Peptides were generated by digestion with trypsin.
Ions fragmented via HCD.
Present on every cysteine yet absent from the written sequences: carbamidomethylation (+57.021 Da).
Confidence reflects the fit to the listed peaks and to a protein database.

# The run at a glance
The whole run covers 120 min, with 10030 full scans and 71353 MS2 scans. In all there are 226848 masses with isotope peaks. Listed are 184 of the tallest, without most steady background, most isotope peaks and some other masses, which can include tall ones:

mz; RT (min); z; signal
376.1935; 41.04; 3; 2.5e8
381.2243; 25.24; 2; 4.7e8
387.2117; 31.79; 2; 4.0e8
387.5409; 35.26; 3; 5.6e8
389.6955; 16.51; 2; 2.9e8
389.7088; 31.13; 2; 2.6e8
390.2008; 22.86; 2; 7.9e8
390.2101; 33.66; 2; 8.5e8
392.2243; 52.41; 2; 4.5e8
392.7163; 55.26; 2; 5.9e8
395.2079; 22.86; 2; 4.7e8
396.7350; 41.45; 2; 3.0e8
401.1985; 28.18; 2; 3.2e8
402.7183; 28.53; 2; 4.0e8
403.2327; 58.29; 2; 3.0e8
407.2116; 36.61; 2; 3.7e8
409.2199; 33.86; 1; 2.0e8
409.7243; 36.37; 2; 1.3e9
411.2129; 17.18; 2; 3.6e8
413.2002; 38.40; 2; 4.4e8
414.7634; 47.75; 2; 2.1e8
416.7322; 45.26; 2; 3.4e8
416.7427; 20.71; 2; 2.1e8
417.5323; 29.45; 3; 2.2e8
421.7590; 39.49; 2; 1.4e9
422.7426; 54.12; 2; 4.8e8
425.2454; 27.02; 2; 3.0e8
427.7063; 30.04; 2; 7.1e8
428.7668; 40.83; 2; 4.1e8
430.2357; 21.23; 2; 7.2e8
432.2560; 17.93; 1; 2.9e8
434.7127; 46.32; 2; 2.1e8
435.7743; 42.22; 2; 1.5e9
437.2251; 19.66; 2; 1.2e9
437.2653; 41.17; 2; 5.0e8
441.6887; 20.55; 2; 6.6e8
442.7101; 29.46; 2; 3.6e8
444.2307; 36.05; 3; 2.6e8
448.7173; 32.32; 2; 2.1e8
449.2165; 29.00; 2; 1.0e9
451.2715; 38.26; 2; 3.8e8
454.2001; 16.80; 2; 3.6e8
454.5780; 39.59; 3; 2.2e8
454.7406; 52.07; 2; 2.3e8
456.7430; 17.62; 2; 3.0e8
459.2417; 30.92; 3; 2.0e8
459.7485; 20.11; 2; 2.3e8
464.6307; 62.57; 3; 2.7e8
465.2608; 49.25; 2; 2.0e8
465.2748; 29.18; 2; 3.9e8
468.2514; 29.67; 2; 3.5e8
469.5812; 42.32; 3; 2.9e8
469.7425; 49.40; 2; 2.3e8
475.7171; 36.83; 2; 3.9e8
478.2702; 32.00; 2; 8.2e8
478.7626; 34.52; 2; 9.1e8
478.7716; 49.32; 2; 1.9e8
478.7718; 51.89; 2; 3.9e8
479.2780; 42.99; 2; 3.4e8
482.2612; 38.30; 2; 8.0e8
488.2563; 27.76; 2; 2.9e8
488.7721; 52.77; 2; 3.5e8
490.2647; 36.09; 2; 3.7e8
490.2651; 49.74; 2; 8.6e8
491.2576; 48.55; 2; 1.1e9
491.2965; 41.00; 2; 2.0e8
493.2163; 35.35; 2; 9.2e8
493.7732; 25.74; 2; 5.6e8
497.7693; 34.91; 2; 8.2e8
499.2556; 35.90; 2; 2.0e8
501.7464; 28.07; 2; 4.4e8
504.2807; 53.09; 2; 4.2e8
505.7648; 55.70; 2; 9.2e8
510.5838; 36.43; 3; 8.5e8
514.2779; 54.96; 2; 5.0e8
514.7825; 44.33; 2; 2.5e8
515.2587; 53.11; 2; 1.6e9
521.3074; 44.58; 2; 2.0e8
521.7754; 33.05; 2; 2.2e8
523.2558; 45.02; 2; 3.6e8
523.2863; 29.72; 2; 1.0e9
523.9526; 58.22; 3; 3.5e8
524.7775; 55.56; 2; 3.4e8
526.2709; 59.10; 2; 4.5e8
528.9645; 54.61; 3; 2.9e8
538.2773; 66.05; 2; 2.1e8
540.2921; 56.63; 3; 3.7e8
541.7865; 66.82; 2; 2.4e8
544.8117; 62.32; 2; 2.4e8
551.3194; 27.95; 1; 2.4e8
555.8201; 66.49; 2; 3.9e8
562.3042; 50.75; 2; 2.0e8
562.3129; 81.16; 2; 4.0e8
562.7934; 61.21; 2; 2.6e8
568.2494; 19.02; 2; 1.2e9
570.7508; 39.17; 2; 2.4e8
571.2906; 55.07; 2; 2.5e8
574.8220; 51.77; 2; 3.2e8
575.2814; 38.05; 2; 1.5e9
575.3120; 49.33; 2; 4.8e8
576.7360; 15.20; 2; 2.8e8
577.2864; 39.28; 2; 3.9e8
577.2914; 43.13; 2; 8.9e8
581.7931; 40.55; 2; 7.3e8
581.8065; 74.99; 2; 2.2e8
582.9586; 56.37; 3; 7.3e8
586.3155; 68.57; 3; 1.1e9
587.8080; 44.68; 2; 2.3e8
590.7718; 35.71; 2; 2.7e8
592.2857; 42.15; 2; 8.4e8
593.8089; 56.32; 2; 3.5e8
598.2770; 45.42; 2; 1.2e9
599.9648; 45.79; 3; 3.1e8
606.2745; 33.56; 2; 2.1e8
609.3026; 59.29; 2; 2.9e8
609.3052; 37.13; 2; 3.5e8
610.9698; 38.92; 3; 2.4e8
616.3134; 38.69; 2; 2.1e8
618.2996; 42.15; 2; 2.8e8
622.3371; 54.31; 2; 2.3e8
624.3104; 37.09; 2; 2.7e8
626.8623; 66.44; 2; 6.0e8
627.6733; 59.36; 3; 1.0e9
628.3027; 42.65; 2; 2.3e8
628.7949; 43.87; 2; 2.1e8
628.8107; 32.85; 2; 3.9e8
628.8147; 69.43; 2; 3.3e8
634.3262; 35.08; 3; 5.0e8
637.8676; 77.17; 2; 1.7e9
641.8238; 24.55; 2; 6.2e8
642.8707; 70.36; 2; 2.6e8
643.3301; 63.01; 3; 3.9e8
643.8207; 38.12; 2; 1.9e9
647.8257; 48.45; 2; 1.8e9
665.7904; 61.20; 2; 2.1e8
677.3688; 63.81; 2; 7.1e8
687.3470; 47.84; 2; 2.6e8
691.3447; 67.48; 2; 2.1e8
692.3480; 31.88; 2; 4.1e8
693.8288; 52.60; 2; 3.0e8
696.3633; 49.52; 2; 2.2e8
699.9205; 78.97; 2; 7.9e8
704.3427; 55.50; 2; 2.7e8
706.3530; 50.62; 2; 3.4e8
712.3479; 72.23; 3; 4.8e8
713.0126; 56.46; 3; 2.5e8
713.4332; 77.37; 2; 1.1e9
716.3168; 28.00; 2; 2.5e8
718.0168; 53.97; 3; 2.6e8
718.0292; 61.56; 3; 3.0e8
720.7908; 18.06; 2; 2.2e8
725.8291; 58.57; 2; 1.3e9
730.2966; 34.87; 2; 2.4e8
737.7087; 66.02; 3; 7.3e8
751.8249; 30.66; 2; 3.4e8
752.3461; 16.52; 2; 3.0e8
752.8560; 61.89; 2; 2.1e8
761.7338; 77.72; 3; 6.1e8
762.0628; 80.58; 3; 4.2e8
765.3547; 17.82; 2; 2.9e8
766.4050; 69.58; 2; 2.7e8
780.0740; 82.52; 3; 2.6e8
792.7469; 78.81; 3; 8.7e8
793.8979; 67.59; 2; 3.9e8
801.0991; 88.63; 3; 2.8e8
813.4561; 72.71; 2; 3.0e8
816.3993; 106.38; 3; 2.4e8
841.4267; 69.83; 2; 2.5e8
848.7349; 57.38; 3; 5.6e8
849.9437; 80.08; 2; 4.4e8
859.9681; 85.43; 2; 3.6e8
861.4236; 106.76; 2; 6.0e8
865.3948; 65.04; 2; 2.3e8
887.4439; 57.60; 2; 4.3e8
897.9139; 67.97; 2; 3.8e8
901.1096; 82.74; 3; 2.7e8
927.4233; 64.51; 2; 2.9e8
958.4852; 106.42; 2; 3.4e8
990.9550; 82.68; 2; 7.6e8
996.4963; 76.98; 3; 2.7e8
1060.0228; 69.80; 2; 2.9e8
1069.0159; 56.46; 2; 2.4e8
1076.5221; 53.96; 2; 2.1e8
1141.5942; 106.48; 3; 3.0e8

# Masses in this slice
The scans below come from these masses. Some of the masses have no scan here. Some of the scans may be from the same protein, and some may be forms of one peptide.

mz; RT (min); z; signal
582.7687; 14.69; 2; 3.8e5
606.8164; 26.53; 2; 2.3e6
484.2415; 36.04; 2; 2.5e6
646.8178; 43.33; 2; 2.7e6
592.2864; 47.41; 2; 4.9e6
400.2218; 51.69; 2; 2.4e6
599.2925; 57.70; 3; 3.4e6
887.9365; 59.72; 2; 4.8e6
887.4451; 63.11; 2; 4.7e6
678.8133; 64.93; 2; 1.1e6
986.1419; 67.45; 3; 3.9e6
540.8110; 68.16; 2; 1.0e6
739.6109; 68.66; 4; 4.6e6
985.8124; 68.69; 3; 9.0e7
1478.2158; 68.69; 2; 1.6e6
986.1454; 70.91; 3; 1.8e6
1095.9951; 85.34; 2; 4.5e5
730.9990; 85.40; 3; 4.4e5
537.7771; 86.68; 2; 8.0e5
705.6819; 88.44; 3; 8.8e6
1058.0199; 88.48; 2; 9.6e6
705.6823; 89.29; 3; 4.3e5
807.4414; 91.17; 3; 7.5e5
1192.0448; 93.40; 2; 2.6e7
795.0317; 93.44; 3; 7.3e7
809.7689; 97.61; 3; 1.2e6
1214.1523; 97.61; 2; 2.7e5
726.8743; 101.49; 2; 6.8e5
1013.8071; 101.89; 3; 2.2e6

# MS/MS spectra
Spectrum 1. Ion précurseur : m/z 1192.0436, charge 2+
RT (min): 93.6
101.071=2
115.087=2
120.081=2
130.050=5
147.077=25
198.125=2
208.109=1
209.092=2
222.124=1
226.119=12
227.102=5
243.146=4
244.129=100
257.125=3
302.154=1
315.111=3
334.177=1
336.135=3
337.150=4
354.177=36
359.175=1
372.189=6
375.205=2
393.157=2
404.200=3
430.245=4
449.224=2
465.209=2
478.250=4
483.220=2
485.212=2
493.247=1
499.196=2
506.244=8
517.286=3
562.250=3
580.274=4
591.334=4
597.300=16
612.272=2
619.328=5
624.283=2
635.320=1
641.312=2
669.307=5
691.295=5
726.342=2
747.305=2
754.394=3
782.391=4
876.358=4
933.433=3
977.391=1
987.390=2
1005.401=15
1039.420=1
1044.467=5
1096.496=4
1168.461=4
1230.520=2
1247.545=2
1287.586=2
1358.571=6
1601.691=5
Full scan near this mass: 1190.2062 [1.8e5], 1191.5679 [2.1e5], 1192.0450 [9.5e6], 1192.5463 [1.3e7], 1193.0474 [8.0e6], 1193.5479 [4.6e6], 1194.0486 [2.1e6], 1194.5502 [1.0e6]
Plausible peptides:
  GIFGMIYPGCPSTFEEPQQPQ	0.99
Assigned peaks: y2 at 244.13; y3-18 at 354.18; y1 at 147.08; y5 at 597.30; y2-18 at 226.12; b5 at 506.24; y3 at 372.19; y1-17 at 130.05; y2-17 at 227.10; internal-PSTFEE at 691.30; b6 at 619.33; y14 at 1601.69; y5-17 at 580.27; b10 at 1096.50; a6 at 591.33; b7 at 782.39; a5 at 478.25; a7 at 754.39; internal-PGC at 315.11; internal-FGM at 336.14; internal-PSTFE at 562.25; internal-QQ at 257.13; immonium F at 120.08; internal-PGCPS at 499.20; internal-IFGM at 449.22; b4 at 375.21; y4-17 at 483.22; y11 at 1287.59; immonium Q at 101.07; y6 at 726.34; internal-GMI at 302.15

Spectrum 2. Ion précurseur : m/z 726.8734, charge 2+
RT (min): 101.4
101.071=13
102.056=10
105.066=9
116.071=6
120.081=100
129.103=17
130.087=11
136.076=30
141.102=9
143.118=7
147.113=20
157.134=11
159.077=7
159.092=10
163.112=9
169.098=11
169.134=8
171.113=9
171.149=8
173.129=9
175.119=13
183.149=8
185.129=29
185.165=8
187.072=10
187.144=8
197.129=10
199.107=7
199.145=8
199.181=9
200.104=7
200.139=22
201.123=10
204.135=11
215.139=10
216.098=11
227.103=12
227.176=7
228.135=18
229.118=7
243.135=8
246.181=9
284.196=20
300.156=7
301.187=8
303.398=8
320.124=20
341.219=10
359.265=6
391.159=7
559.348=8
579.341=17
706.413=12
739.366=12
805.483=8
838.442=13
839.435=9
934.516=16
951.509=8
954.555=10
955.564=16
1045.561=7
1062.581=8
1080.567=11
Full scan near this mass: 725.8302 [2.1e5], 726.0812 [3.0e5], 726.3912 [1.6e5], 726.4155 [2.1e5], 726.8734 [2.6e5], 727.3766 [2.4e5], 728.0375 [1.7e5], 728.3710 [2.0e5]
Plausible peptides:
  GDFAQEVFAEIVK	0.99
Assigned peaks: immonium F at 120.08; y1 at 147.11; b3 at 320.12; y1-18 at 129.10; y8 at 934.52; immonium Q at 101.07; y6 at 706.41; y1-17 at 130.09; immonium E at 102.06; y2 at 246.18; y7 at 805.48; y5 at 559.35; y9 at 1062.58; y9-17 at 1045.56; b4 at 391.16; y3 at 359.27

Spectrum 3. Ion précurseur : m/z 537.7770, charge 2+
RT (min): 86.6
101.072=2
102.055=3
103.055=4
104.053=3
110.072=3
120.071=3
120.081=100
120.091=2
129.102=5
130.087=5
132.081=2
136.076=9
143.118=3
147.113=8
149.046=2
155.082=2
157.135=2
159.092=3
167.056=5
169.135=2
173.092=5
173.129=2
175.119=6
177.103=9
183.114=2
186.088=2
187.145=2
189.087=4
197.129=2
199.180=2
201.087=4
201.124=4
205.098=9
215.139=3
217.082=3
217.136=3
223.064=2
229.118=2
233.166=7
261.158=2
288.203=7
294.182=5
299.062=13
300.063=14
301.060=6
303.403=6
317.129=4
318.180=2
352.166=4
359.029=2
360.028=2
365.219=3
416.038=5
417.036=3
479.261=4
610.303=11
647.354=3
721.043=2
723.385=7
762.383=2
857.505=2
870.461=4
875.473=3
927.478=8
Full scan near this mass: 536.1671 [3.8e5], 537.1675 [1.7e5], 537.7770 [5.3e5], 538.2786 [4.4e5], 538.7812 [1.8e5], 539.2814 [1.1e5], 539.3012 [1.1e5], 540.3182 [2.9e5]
Plausible peptides:
  FGFLMNAFK	0.99
Assigned peaks: immonium F at 120.08; y5 at 610.30; b2 at 205.10; a2 at 177.10; y1 at 147.11; y8 at 927.48; y6 at 723.39; internal-FL-28 at 233.17; y2 at 294.18; y1-18 at 129.10; y1-17 at 130.09; y7 at 870.46; b3 at 352.17; y4 at 479.26; internal-MNA at 317.13; y3 at 365.22; immonium M at 104.05; internal-FL at 261.16; internal-GFL at 318.18; internal-NA at 186.09

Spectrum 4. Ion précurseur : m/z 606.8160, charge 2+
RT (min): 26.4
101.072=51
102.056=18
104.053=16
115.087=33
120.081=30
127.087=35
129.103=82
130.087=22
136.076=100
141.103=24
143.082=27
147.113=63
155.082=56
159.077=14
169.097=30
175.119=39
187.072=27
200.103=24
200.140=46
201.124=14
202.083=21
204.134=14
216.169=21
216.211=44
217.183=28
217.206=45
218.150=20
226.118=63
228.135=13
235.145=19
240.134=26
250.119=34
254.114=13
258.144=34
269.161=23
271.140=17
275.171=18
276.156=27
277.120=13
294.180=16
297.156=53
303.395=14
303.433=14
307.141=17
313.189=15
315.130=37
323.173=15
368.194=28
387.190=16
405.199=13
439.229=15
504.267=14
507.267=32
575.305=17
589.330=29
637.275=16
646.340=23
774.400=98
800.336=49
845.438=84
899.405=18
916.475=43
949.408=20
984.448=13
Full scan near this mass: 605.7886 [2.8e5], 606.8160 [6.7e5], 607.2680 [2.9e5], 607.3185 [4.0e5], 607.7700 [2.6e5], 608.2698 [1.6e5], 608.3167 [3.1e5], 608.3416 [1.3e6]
Plausible peptides:
  AAGPAAGAAAVEEK	0.99
Assigned peaks: y8 at 774.40; y9 at 845.44; y1-18 at 129.10; y1 at 147.11; internal-AGP at 226.12; b4 at 297.16; y10 at 916.48; y2-18 at 258.14; a2 at 115.09; y11(2+) at 507.27; b5 at 368.19; y2 at 276.16; b2 at 143.08; internal-PAA at 240.13; b3 at 200.10; y6 at 646.34; a4 at 269.16; y1-17 at 130.09; immonium E at 102.06; internal-AAGA at 271.14; y5 at 575.31; y3-18 at 387.19; b6 at 439.23; internal-AAAV at 313.19; y4 at 504.27; y3 at 405.20

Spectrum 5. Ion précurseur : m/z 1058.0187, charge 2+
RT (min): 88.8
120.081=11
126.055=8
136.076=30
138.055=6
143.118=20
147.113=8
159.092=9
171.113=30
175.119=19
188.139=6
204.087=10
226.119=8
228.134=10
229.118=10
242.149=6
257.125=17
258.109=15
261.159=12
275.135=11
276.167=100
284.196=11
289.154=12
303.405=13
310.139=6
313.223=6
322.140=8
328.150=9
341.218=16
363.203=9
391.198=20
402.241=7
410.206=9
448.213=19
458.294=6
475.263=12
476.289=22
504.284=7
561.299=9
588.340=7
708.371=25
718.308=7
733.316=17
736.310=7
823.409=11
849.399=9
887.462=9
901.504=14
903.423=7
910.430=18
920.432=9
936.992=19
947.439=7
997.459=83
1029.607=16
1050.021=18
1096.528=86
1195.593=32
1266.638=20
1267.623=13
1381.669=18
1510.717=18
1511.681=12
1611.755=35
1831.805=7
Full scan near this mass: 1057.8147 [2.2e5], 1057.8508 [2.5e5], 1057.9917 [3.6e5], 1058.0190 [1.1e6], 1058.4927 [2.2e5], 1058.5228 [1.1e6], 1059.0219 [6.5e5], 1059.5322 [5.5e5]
Plausible peptides:
  GILGYTEDAVVSSDFLGDTR	0.99
Assigned peaks: y2 at 276.17; y10 at 1096.53; y9 at 997.46; y15 at 1611.76; y11 at 1195.59; b2 at 171.11; immonium Y at 136.08; y6 at 708.37; a5 at 476.29; a2 at 143.12; y12 at 1266.64; y3 at 391.20; y1 at 175.12; y4 at 448.21; y13 at 1381.67; y8 at 910.43; y14 at 1510.72; b4 at 341.22; internal-FL at 261.16; y7 at 823.41; b3 at 284.20; immonium F at 120.08; b9 at 920.43; y5 at 561.30; b8 at 849.40; internal-GYT at 322.14; y17 at 1831.81; b5 at 504.28; a4 at 313.22

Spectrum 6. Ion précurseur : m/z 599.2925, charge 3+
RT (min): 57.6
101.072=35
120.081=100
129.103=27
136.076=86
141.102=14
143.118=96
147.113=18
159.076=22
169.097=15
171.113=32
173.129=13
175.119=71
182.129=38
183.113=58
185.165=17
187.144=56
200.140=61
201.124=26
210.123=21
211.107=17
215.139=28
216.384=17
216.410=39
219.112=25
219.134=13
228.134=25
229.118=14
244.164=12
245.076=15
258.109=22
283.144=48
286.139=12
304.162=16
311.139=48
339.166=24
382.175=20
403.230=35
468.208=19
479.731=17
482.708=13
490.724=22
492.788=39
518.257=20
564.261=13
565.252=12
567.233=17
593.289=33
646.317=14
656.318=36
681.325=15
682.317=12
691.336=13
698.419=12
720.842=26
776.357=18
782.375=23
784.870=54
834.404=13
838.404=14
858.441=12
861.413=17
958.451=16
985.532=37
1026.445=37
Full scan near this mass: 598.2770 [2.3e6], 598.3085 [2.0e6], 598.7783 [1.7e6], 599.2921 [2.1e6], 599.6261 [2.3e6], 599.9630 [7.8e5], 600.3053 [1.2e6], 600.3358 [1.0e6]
Plausible peptides:
  QVQELAFPGSAQDVER and a sodium ion in place of a proton (+21.982 Da), position not fixed by the fragments	0.90
Assigned peaks: immonium F at 120.08; y1 at 175.12; a2 at 200.14; y14(2+) at 784.87; a1 at 101.07; y3 at 403.23; precursor-18(3+) at 593.29; y13(2+) at 720.84; b2 at 228.13; b3-17 at 339.17; b2-18 at 210.12; y4 at 518.26; y14-17(2+) at 776.36; b2-17 at 211.11; y8 at 861.41; y9(2+) at 479.73; y9 at 958.45; y2 at 304.16; b7 at 838.40; y5 at 646.32; b6 at 691.34; y15(2+) at 834.40

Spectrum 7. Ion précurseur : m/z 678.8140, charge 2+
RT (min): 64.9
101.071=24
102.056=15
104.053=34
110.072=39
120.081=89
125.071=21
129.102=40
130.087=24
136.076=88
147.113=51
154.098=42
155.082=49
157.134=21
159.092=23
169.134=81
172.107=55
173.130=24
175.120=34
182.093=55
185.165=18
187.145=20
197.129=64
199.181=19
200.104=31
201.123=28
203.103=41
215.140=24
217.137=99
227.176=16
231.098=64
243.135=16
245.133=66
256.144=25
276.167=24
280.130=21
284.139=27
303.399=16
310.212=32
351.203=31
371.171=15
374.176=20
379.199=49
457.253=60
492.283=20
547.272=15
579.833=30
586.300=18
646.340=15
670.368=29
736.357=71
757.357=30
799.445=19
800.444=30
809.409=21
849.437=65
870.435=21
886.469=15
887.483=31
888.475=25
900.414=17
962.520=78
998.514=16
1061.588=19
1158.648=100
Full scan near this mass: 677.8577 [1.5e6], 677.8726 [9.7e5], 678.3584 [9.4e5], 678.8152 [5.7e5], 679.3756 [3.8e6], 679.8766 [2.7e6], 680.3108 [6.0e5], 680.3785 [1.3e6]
Plausible peptides:
  TEMWYVVDADK	0.99
Assigned peaks: immonium Y at 136.08; b2 at 231.10; y1 at 147.11; a2 at 203.10; y1-18 at 129.10; immonium M at 104.05; y1-17 at 130.09; immonium W at 159.09; y7 at 809.41; y6 at 646.34; y5 at 547.27; immonium E at 102.06

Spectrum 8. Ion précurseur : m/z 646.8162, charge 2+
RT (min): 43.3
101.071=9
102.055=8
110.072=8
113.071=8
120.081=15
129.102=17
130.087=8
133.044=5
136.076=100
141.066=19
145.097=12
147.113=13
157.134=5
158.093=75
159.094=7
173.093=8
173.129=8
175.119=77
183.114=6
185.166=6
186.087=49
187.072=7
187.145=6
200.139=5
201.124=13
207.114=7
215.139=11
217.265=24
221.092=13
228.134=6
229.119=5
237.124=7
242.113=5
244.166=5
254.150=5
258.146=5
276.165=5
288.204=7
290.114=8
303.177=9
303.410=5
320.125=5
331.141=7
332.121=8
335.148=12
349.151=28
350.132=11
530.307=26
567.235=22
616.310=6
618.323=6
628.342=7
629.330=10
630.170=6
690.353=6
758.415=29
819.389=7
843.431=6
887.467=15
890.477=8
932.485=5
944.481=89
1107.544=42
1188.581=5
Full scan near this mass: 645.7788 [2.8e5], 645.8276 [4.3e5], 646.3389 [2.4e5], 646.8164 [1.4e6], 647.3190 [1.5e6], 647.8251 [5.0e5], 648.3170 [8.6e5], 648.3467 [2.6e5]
Plausible peptides:
  NAYGEIDNLQR	0.99
Assigned peaks: immonium Y at 136.08; y8 at 944.48; y1 at 175.12; a2 at 158.09; b2 at 186.09; y9 at 1107.54; y6 at 758.42; b3 at 349.15; y4 at 530.31; y7 at 887.47; internal-ID-28 at 201.12; internal-YG at 221.09; y2 at 303.18; immonium Q at 101.07; immonium E at 102.06; b3-17 at 332.12; internal-GE at 187.07; b3-18 at 331.14; internal-NL at 228.13; internal-ID at 229.12; internal-NL-28 at 200.14

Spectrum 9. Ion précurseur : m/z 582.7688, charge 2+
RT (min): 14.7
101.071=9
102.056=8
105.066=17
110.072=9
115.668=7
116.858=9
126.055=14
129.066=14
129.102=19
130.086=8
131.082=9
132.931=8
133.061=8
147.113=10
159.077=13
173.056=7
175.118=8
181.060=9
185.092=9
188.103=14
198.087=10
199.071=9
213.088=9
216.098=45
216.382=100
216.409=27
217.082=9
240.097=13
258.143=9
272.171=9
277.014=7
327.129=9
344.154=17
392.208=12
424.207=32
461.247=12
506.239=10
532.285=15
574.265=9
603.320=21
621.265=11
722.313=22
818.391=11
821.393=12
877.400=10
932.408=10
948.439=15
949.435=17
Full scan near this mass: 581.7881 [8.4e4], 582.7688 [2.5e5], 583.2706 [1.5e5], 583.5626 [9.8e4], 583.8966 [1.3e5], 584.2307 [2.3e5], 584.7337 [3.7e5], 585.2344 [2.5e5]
Plausible peptides:
  SQQVTDACQK	0.99
Assigned peaks: b2 at 216.10; y6 at 722.31; y1-18 at 129.10; b3 at 344.15; y8 at 949.44; a2 at 188.10; y5 at 621.27; y4 at 506.24; y1 at 147.11; y8-17 at 932.41; b2-18 at 198.09; b2-17 at 199.07; immonium Q at 101.07; y2-17 at 258.14; b3-17 at 327.13; y1-17 at 130.09

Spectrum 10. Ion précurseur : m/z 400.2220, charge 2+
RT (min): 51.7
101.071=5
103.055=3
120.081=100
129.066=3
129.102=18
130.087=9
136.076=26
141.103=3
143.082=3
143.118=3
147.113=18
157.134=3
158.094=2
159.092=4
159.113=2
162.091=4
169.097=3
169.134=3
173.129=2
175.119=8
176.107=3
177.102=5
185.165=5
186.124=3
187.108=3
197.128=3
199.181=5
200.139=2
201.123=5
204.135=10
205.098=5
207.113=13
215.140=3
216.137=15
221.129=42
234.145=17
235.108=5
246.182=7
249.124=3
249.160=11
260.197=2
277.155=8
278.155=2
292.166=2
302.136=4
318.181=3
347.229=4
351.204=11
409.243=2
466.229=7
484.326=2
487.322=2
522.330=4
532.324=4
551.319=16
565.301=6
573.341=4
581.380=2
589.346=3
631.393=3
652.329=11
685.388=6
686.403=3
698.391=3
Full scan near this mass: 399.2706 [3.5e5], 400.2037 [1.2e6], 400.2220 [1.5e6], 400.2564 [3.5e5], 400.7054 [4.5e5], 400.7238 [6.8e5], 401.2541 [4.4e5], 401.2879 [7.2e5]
Plausible peptides:
  TFGFISK	0.95
Assigned peaks: immonium F at 120.08; a2 at 221.13; y1-18 at 129.10; y1 at 147.11; y2 at 234.15; y5 at 551.32; y2-18 at 216.14; y1-17 at 130.09; internal-FG-28 at 177.10; internal-FG at 205.10; internal-IS at 201.12; y3 at 347.23; y6 at 698.39; b2 at 249.12; internal-GFI at 318.18; internal-IS-28 at 173.13

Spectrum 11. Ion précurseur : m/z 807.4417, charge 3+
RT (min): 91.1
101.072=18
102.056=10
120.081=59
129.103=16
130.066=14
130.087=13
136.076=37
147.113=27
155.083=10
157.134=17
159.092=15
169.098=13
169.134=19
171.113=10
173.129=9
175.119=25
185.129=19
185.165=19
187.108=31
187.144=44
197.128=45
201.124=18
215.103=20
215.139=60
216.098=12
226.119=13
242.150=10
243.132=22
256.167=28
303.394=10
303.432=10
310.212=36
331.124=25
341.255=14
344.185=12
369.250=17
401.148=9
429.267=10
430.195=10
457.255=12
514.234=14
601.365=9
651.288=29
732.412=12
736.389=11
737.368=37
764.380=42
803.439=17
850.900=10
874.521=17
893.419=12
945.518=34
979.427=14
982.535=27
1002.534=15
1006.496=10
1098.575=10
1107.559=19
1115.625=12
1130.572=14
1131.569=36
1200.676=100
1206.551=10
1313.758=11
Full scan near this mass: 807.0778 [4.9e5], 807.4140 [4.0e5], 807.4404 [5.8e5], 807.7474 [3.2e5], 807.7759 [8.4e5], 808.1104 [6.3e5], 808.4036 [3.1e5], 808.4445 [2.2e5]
Plausible peptides:
  ITLEPGDMIHIPAGTPLYIVNR	0.90
Assigned peaks: y11 at 1200.68; b2 at 215.14; b2-18 at 197.13; a2 at 187.14; immonium Y at 136.08; b3-18 at 310.21; y18(2+) at 982.54; y1 at 175.12; b10 at 1107.56; y7 at 874.52; internal-PGDMI at 514.23; internal-PAG at 226.12; internal-TLE at 344.19; y12 at 1313.76; immonium E at 102.06; internal-PGDM at 401.15

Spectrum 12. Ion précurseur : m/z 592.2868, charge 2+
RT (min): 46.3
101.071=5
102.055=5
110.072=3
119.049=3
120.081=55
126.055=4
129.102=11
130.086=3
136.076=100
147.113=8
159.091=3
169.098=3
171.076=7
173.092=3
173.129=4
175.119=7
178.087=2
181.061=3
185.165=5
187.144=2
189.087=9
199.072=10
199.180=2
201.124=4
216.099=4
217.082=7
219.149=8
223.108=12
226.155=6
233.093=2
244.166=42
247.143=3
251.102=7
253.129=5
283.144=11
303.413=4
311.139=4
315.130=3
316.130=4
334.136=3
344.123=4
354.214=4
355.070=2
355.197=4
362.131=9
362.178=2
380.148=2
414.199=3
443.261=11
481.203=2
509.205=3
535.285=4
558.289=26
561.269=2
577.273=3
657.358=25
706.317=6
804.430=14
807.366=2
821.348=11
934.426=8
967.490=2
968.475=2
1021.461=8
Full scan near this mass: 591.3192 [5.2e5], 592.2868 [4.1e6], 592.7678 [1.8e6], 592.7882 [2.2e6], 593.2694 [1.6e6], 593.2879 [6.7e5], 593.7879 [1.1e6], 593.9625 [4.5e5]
Plausible peptides:
  ESYFVDAQPK	0.99
Assigned peaks: immonium Y at 136.08; immonium F at 120.08; y2 at 244.17; y5 at 558.29; y6 at 657.36; y7 at 804.43; internal-SY-28 at 223.11; y1-18 at 129.10; internal-YF-28 at 283.14; y4 at 443.26; b2-18 at 199.07; b3-18 at 362.13; a2 at 189.09; y1 at 147.11; internal-FV-28 at 219.15; internal-SY at 251.10; b2 at 217.08; y2-18 at 226.16; a1 at 102.06; immonium Q at 101.07; y3-17 at 355.20; internal-YF at 311.14; y3-18 at 354.21; internal-DAQ at 315.13; b4-18 at 509.21; y1-17 at 130.09; internal-FV at 247.14; internal-VDAQ at 414.20; y8 at 967.49; b3 at 380.15; internal-SY-18 at 233.09

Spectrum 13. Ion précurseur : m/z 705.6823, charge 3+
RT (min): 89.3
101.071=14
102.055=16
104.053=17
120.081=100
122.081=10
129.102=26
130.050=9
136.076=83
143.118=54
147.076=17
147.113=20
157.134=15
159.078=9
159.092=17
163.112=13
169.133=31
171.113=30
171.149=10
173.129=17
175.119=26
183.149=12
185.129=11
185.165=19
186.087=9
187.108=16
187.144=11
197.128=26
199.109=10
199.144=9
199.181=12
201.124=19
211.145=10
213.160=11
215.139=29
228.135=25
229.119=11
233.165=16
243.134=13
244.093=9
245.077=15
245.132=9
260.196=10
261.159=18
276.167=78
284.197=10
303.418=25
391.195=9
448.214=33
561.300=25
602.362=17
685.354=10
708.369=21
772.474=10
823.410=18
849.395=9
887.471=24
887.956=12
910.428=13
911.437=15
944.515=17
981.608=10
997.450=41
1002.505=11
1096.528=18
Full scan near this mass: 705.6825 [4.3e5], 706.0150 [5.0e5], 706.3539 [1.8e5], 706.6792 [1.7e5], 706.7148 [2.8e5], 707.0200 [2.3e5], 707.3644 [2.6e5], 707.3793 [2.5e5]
Same neutral mass as scan 5, at another charge and at about the same time. The peaks in common include scan 5's y2, y3, y4, y5, y6, y8, y9 and y10.
Plausible peptides:
  GILGYTEDAVVSSDFLGDTR	0.99
Assigned peaks: immonium F at 120.08; immonium Y at 136.08; y2 at 276.17; a2 at 143.12; y9 at 997.45; y4 at 448.21; b2 at 171.11; y1 at 175.12; y5 at 561.30; y6 at 708.37; internal-FL at 261.16; y10 at 1096.53; immonium E at 102.06; internal-FL-28 at 233.17; internal-VS at 187.11; internal-ED at 245.08; y8 at 910.43; internal-VV-28 at 171.15; b3 at 284.20; y3 at 391.20; internal-VV at 199.14; b8 at 849.40

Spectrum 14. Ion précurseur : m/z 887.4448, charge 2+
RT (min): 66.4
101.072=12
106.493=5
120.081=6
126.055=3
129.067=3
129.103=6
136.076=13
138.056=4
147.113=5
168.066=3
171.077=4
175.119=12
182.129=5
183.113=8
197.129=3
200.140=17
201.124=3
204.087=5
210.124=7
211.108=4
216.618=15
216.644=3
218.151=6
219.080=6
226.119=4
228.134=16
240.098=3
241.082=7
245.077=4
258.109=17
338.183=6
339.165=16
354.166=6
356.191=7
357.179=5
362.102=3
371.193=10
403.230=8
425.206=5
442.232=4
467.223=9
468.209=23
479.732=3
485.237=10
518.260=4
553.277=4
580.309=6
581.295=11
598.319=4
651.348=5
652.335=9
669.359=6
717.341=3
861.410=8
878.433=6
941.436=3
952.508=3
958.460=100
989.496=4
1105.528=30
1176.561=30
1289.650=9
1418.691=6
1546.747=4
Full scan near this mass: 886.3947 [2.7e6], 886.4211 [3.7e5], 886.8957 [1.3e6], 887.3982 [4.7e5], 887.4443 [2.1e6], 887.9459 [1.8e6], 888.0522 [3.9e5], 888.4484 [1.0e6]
Compared with scan 6, the neutral mass is about 21.98 Da lighter. Recurring here: scan 6's b2, y1, y3, y4, y8, y9 and y9(2+). Shifted by that mass: scan 6's b6 to 669.36.
Plausible peptides:
  QVQELAFPGSAQDVER	0.99
Assigned peaks: y9 at 958.46; y10 at 1105.53; y11 at 1176.56; b4-17 at 468.21; internal-QE at 258.11; a2 at 200.14; b3-17 at 339.17; b2 at 228.13; a1 at 101.07; y1 at 175.12; b5-17 at 581.30; internal-QEL at 371.19; b4 at 485.24; b6-17 at 652.34; y12 at 1289.65; b4-18 at 467.22; y8 at 861.41; y3 at 403.23; b3 at 356.19; b2-18 at 210.12; immonium F at 120.08; y13 at 1418.69; b3-18 at 338.18; b6 at 669.36; precursor-18(2+) at 878.43; b5-18 at 580.31; internal-VQE at 357.18; b6-18 at 651.35; b2-17 at 211.11; b5 at 598.32; y14 at 1546.75; internal-QELA at 442.23; y10(2+) at 553.28; y4 at 518.26; y9(2+) at 479.73; y9-17 at 941.44; y6 at 717.34; internal-QE-18 at 240.10

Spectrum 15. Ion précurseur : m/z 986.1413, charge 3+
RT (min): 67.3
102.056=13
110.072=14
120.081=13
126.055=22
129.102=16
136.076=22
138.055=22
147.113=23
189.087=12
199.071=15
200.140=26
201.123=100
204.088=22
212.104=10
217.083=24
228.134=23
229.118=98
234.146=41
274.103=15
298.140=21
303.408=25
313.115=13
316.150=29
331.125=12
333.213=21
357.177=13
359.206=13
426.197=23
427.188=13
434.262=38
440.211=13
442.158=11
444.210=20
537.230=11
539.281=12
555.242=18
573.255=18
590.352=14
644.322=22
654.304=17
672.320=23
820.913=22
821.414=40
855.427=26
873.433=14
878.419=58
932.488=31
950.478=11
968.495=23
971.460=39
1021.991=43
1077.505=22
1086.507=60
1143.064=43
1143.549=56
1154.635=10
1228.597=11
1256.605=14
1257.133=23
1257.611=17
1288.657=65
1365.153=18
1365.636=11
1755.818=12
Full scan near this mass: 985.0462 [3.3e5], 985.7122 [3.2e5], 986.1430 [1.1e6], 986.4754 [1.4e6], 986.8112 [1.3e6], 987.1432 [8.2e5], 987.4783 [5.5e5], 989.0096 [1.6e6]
Plausible peptides:
  VESEGGLIETWN(+0.98)SQHPELQCAGVTVSK	0.95
Assigned peaks: a2 at 201.12; b2 at 229.12; y12 at 1288.66; y19(2+) at 1086.51; y16(2+) at 878.42; y18(2+) at 1021.99; y2 at 234.15; y8 at 821.41; y17(2+) at 971.46; y4 at 434.26; b3 at 316.15; internal-ES at 217.08; internal-GGL at 228.13; b7 at 672.32; y1 at 147.11; a7 at 644.32; y15(2+) at 820.91; y19-18(2+) at 1077.51; b3-18 at 298.14; y3 at 333.21; b7-18 at 654.30; y1-18 at 129.10; internal-SEG at 274.10; internal-ES-18 at 199.07; y6 at 590.35; immonium H at 110.07; y23(2+) at 1256.61; b4-18 at 427.19; immonium E at 102.06; internal-EGGL at 357.18; internal-N(+0.98)SQ-18 at 313.12; y16 at 1755.82; internal-N(+0.98)SQ at 331.13; internal-ES-28 at 189.09

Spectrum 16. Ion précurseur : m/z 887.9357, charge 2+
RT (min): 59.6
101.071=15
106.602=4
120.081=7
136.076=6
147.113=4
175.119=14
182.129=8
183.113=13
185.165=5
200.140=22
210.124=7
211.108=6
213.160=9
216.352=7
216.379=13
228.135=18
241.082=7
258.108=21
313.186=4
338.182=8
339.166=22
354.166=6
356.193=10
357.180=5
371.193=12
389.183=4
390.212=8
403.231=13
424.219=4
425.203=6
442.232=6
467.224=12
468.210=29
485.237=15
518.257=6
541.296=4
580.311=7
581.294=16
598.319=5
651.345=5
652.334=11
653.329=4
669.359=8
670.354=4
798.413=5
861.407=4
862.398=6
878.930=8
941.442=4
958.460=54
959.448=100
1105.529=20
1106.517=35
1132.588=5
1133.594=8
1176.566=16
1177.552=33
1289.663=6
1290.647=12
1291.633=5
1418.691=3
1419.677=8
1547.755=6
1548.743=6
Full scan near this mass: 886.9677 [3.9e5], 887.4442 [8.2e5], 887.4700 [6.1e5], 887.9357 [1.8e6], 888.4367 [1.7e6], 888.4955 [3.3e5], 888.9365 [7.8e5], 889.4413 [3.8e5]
Compared with scan 14, the neutral mass is about 0.98 Da heavier. Shared peaks include that scan's b2, b3, b4, b5, b6, y1, y3 and y4. Shifted by that mass: that scan's y8 to 862.40, y9 to 959.45, y10 to 1106.52, y11 to 1177.55, y12 to 1290.65.
Plausible peptides:
  QVQELAFPGSAQ(+0.98)DVER	0.90
Assigned peaks: y9 at 959.45; y10 at 1106.52; y11 at 1177.55; b4-17 at 468.21; a2 at 200.14; b3-17 at 339.17; internal-QE at 258.11; b2 at 228.14; b5-17 at 581.29; b4 at 485.24; a1 at 101.07; y1 at 175.12; y3 at 403.23; internal-QEL at 371.19; b4-18 at 467.22; y12 at 1290.65; b6-17 at 652.33; b3 at 356.19; b6 at 669.36; b3-18 at 338.18; precursor-18(2+) at 878.93; y13 at 1419.68; immonium F at 120.08; b5-18 at 580.31; b2-18 at 210.12; y8 at 862.40; y4 at 518.26; b2-17 at 211.11; internal-QELA at 442.23; b5 at 598.32; b6-18 at 651.35; b7-18 at 798.41; internal-VQE at 357.18; internal-FPGS at 389.18; y9-18 at 941.44

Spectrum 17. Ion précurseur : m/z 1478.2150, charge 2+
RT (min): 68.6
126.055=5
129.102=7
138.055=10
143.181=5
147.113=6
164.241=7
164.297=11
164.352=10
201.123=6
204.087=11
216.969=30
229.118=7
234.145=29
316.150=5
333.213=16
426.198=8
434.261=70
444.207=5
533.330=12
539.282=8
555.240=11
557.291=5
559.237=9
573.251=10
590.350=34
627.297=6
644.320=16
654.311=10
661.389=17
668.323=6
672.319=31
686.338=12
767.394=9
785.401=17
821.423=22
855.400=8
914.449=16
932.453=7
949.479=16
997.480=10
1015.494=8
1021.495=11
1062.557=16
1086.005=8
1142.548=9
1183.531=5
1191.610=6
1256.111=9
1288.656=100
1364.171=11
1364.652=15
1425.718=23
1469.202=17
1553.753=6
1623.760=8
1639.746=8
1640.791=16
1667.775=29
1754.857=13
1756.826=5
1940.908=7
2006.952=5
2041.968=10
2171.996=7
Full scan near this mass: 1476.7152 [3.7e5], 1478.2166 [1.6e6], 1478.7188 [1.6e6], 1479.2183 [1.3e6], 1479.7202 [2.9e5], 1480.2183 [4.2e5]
Relative to scan 15, this peptide measures about 0.99 Da lighter. Recurring here: scan 15's b7, y1, y2, y3, y4, y6, y8 and y12. Moved by the same mass, divided by the ion's charge: scan 15's y16 to 1754.86, y18(2+) to 1021.50, y19(2+) to 1086.01, y23(2+) to 1256.11.
Plausible peptides:
  VESEGGLIETWNSQHPELQCAGVTVSK	0.99
Assigned peaks: y12 at 1288.66; y4 at 434.26; y6 at 590.35; b7 at 672.32; b15 at 1667.78; y2 at 234.15; y13 at 1425.72; y8 at 821.42; b8 at 785.40; y7 at 661.39; precursor-18(2+) at 1469.20; y10 at 1062.56; b9 at 914.45; y3 at 333.21; y9 at 949.48; y15 at 1640.79; y16 at 1754.86; y5 at 533.33; y18(2+) at 1021.50; y25(2+) at 1364.17; b7-18 at 654.31; b10-18 at 997.48; y18 at 2041.97; y20(2+) at 1142.55; b6 at 559.24; b8-18 at 767.39; y23(2+) at 1256.11; y19(2+) at 1086.01; y15-17 at 1623.76; b10 at 1015.49; y17 at 1940.91; y1-18 at 129.10; y9-17 at 932.45; b2 at 229.12; a2 at 201.12; y1 at 147.11; y14 at 1553.75; y11 at 1191.61; b18 at 2006.95; b21(2+) at 1183.53; b3 at 316.15

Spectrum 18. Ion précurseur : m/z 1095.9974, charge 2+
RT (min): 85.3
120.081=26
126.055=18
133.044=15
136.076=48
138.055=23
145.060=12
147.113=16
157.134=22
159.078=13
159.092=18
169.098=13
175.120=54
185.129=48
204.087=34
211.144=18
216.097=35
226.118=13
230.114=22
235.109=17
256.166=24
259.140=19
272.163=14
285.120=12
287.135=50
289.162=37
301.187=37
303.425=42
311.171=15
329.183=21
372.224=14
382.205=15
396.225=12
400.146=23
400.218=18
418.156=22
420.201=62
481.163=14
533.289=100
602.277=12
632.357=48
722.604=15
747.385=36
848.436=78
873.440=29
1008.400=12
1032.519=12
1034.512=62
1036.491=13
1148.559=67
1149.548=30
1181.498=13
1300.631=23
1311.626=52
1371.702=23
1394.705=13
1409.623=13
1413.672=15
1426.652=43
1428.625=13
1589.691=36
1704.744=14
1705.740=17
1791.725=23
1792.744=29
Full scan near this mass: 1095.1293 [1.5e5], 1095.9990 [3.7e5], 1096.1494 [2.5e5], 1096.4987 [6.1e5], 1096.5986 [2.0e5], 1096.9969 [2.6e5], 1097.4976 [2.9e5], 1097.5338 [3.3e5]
Plausible peptides:
  IASGASDYDYNWTDVLMNR	0.99
Assigned peaks: y4 at 533.29; y7 at 848.44; y9 at 1148.56; y3 at 420.20; y8 at 1034.51; y1 at 175.12; y10 at 1311.63; internal-ASGA at 287.14; y5 at 632.36; b2 at 185.13; immonium Y at 136.08; y11 at 1426.65; a4 at 301.19; y2 at 289.16; y12 at 1589.69; y6 at 747.39; internal-ASG at 216.10; a2 at 157.13; b4 at 329.18; b5 at 400.22; immonium W at 159.09; y13 iso1 at 1705.74; b4-18 at 311.17; b5-18 at 382.21; a5 at 372.22; y13 at 1704.74; b3 at 272.16; internal-AS at 159.08; y11-17 at 1409.62; b7 at 602.28; internal-SG at 145.06

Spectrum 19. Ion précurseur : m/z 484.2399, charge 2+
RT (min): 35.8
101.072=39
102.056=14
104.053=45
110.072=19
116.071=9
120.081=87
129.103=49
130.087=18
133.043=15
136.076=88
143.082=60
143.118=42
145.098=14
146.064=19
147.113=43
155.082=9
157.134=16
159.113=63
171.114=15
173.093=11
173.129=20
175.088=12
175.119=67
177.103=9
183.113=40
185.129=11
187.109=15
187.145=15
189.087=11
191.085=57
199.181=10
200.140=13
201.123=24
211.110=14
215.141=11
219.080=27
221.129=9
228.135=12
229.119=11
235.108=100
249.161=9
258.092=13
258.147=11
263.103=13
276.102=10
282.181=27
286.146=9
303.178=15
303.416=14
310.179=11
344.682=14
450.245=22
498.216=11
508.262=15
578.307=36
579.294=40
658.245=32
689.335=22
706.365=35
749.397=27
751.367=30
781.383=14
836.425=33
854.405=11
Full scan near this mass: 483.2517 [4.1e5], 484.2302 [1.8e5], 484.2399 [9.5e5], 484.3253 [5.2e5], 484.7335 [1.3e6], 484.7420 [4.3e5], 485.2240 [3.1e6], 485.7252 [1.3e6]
Plausible peptides:
  MSGIATMTR	0.90
Assigned peaks: y1 at 175.12; a2 at 191.09; immonium M at 104.05; y5 at 579.29; y8 at 836.43; b2 at 219.08; y7 at 749.40; b3-18 at 258.09; internal-SGI at 258.15; b3 at 276.10

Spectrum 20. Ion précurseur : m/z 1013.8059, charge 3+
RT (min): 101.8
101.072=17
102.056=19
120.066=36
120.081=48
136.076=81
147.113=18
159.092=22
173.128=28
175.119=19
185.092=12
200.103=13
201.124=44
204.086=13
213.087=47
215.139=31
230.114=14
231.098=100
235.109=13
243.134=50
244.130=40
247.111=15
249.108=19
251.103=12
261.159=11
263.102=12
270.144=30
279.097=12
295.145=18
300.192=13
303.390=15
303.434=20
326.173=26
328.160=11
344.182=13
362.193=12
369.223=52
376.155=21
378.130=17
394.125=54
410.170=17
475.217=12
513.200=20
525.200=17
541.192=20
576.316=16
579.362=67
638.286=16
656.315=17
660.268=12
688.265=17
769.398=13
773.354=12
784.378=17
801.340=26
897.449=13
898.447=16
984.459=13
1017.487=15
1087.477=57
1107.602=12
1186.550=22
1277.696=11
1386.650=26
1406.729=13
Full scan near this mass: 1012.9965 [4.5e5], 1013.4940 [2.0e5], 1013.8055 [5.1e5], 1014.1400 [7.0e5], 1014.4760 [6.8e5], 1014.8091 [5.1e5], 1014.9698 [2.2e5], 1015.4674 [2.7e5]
Plausible peptides:
  YDDFFLSSTQAQQSYLQGFSHNILET	0.90
Assigned peaks: y2-18 at 231.10; immonium Y at 136.08; b3 at 394.13; immonium F at 120.08; y1 at 120.07; b6 at 801.34; b4 at 541.19; a4 at 513.20; y1-18 at 102.06; y2 at 249.11; internal-DDFF at 525.20; immonium Q at 101.07; internal-DDF at 378.13; internal-DFF at 410.17; b5 at 688.27; y9 at 1017.49; y3-18 at 344.18; b2 at 279.10; y3 at 362.19; a2 at 251.10; a6 at 773.35; a5 at 660.27; internal-QAQ at 328.16

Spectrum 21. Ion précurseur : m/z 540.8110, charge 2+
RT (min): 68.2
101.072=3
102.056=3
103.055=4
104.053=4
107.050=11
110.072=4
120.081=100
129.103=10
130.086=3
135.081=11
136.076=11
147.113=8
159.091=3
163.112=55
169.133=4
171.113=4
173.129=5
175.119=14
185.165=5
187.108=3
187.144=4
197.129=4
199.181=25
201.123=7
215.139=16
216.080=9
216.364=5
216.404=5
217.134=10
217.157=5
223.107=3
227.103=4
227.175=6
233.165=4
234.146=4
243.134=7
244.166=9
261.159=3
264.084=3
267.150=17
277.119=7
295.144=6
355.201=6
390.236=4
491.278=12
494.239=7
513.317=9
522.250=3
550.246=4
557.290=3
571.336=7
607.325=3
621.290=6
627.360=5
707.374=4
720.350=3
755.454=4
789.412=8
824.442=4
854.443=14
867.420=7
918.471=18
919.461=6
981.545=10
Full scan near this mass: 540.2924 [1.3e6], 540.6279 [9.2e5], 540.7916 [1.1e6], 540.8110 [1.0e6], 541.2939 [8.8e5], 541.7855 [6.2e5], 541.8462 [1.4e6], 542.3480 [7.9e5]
Plausible peptides:
  IIFSMVGVSK	0.99
Assigned peaks: immonium F at 120.08; a2 at 199.18; y8 at 854.44; y1-18 at 129.10; y1 at 147.11; b2 at 227.18; immonium M at 104.05; y2 at 234.15; y4 at 390.24; y7 at 707.37; y1-17 at 130.09
Looks chimeric with: FFEITPEKNPQLR, 3+, precursor 540.29. Ions: y1 at 175.12; b2 at 295.14; y4 at 513.32; y5 at 627.36; y6 at 755.45; y8 at 981.55

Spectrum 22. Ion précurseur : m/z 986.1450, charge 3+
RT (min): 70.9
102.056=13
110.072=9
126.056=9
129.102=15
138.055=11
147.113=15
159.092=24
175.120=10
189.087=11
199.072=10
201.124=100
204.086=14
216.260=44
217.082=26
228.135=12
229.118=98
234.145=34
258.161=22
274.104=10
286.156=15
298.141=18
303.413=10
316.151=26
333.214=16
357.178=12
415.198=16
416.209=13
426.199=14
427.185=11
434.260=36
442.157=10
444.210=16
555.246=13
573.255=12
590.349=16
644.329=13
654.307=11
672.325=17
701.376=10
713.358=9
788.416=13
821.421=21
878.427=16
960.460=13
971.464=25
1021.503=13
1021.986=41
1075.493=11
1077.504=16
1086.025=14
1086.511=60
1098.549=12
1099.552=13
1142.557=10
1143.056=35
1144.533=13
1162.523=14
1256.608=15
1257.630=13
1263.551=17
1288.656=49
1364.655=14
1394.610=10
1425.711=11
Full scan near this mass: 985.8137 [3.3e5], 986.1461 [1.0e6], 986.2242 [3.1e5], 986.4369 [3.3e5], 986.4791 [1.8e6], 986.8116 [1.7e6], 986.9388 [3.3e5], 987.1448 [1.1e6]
The same precursor as scan 15, but 4 min later. The peaks in common include that scan's y6, y8, y12, y16(2+), y17(2+), y18(2+), y19(2+) and y23(2+).
Plausible peptides:
  VESEGGLIETWN(+0.98)SQHPELQCAGVTVSK	0.80
  VESEGGLIETWNSQ(+0.98)HPELQCAGVTVSK	0.15
Assigned peaks (top candidate): a2 at 201.12; b2 at 229.12; y19(2+) at 1086.51; y12 at 1288.66; y18(2+) at 1021.99; y4 at 434.26; y20(2+) at 1143.06; y2 at 234.15; internal-ES at 217.08; b3 at 316.15; y17(2+) at 971.46; immonium W at 159.09; y5-18(2+) at 258.16; y8 at 821.42; b3-18 at 298.14; b7 at 672.33; y19-18(2+) at 1077.50; y16(2+) at 878.43; y3 at 333.21; y6 at 590.35; y1 at 147.11; y1-18 at 129.10; y23(2+) at 1256.61; y25(2+) at 1364.66; immonium E at 102.06; a7 at 644.33; internal-GGL at 228.14; internal-EGGL at 357.18; b7-18 at 654.31; b4-18 at 427.19; internal-ES-28 at 189.09; y13 at 1425.71; internal-SEG at 274.10; internal-ES-18 at 199.07; immonium H at 110.07; y13(2+) at 713.36

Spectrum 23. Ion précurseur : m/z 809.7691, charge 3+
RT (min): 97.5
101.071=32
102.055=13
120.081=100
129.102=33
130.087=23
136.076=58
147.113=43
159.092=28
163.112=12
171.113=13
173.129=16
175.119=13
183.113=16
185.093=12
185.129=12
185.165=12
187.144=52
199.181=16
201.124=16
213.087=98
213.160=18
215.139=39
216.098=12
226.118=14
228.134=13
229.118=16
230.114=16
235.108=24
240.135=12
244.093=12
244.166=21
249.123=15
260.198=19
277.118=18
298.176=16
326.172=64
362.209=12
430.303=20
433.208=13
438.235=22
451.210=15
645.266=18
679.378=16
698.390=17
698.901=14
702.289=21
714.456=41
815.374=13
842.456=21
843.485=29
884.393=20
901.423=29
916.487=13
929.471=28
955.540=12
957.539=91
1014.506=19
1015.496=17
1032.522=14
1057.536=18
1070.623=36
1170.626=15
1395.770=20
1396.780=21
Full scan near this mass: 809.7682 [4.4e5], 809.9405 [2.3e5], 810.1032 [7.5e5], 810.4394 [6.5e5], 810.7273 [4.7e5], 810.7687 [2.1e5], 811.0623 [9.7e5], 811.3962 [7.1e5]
Plausible peptides:
  QYQNQGLSLPDLINEGNLGLIK	0.90
Assigned peaks: y9 at 957.54; internal-LPD at 326.17; immonium Y at 136.08; y3(2+) at 187.14; y1 at 147.11; y7 at 714.46; y10 at 1070.62; y1-18 at 129.10; a1 at 101.07; b8-18 at 901.42; y1-17 at 130.09; b6-17 at 702.29; y4 at 430.30; b9-18 at 1014.51; y2 at 260.20; b5-17 at 645.27; b9-17 at 1015.50; y13(2+) at 698.39; internal-SLP at 298.18; b9 at 1032.52; b7-17 at 815.37; immonium E at 102.06
Looks chimeric with: FESFFLSSTQAQQSYLQGFSK, 3+, precursor 810.73. Ions: b2 at 277.12; y4 at 438.24; y6 at 679.38; y8 at 929.47; y9 at 1057.54

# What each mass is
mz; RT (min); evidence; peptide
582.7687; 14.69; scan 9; SQQVTDACQK
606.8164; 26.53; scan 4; AAGPAAGAAAVEEK
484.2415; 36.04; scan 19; MSGIATMTR
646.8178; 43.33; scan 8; NAYGEIDNLQR
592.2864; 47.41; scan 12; ESYFVDAQPK
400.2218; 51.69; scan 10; TFGFISK
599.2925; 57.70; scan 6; QVQELAFPGSAQDVER with a sodium ion in place of a proton (+21.982 Da) (unlocalised)
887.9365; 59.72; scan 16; QVQELAFPGSAQ(+0.98)DVER
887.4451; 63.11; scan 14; QVQELAFPGSAQDVER
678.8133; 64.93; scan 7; TEMWYVVDADK
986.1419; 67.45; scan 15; VESEGGLIETWN(+0.98)SQHPELQCAGVTVSK
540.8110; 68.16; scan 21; IIFSMVGVSK
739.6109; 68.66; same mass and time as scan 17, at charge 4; VESEGGLIETWNSQHPELQCAGVTVSK
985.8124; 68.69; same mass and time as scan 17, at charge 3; VESEGGLIETWNSQHPELQCAGVTVSK
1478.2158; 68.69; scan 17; VESEGGLIETWNSQHPELQCAGVTVSK
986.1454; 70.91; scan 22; VESEGGLIETWN(+0.98)SQHPELQCAGVTVSK (site uncertain)
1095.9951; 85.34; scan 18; IASGASDYDYNWTDVLMNR
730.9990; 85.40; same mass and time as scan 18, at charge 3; IASGASDYDYNWTDVLMNR
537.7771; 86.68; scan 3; FGFLMNAFK
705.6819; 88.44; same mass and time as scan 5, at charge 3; GILGYTEDAVVSSDFLGDTR
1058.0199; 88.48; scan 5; GILGYTEDAVVSSDFLGDTR
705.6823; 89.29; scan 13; GILGYTEDAVVSSDFLGDTR
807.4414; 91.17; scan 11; ITLEPGDMIHIPAGTPLYIVNR
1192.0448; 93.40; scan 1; GIFGMIYPGCPSTFEEPQQPQ
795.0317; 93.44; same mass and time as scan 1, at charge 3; GIFGMIYPGCPSTFEEPQQPQ
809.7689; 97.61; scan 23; QYQNQGLSLPDLINEGNLGLIK
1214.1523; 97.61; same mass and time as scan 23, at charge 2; QYQNQGLSLPDLINEGNLGLIK
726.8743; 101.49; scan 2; GDFAQEVFAEIVK
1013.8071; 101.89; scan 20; YDDFFLSSTQAQQSYLQGFSHNILET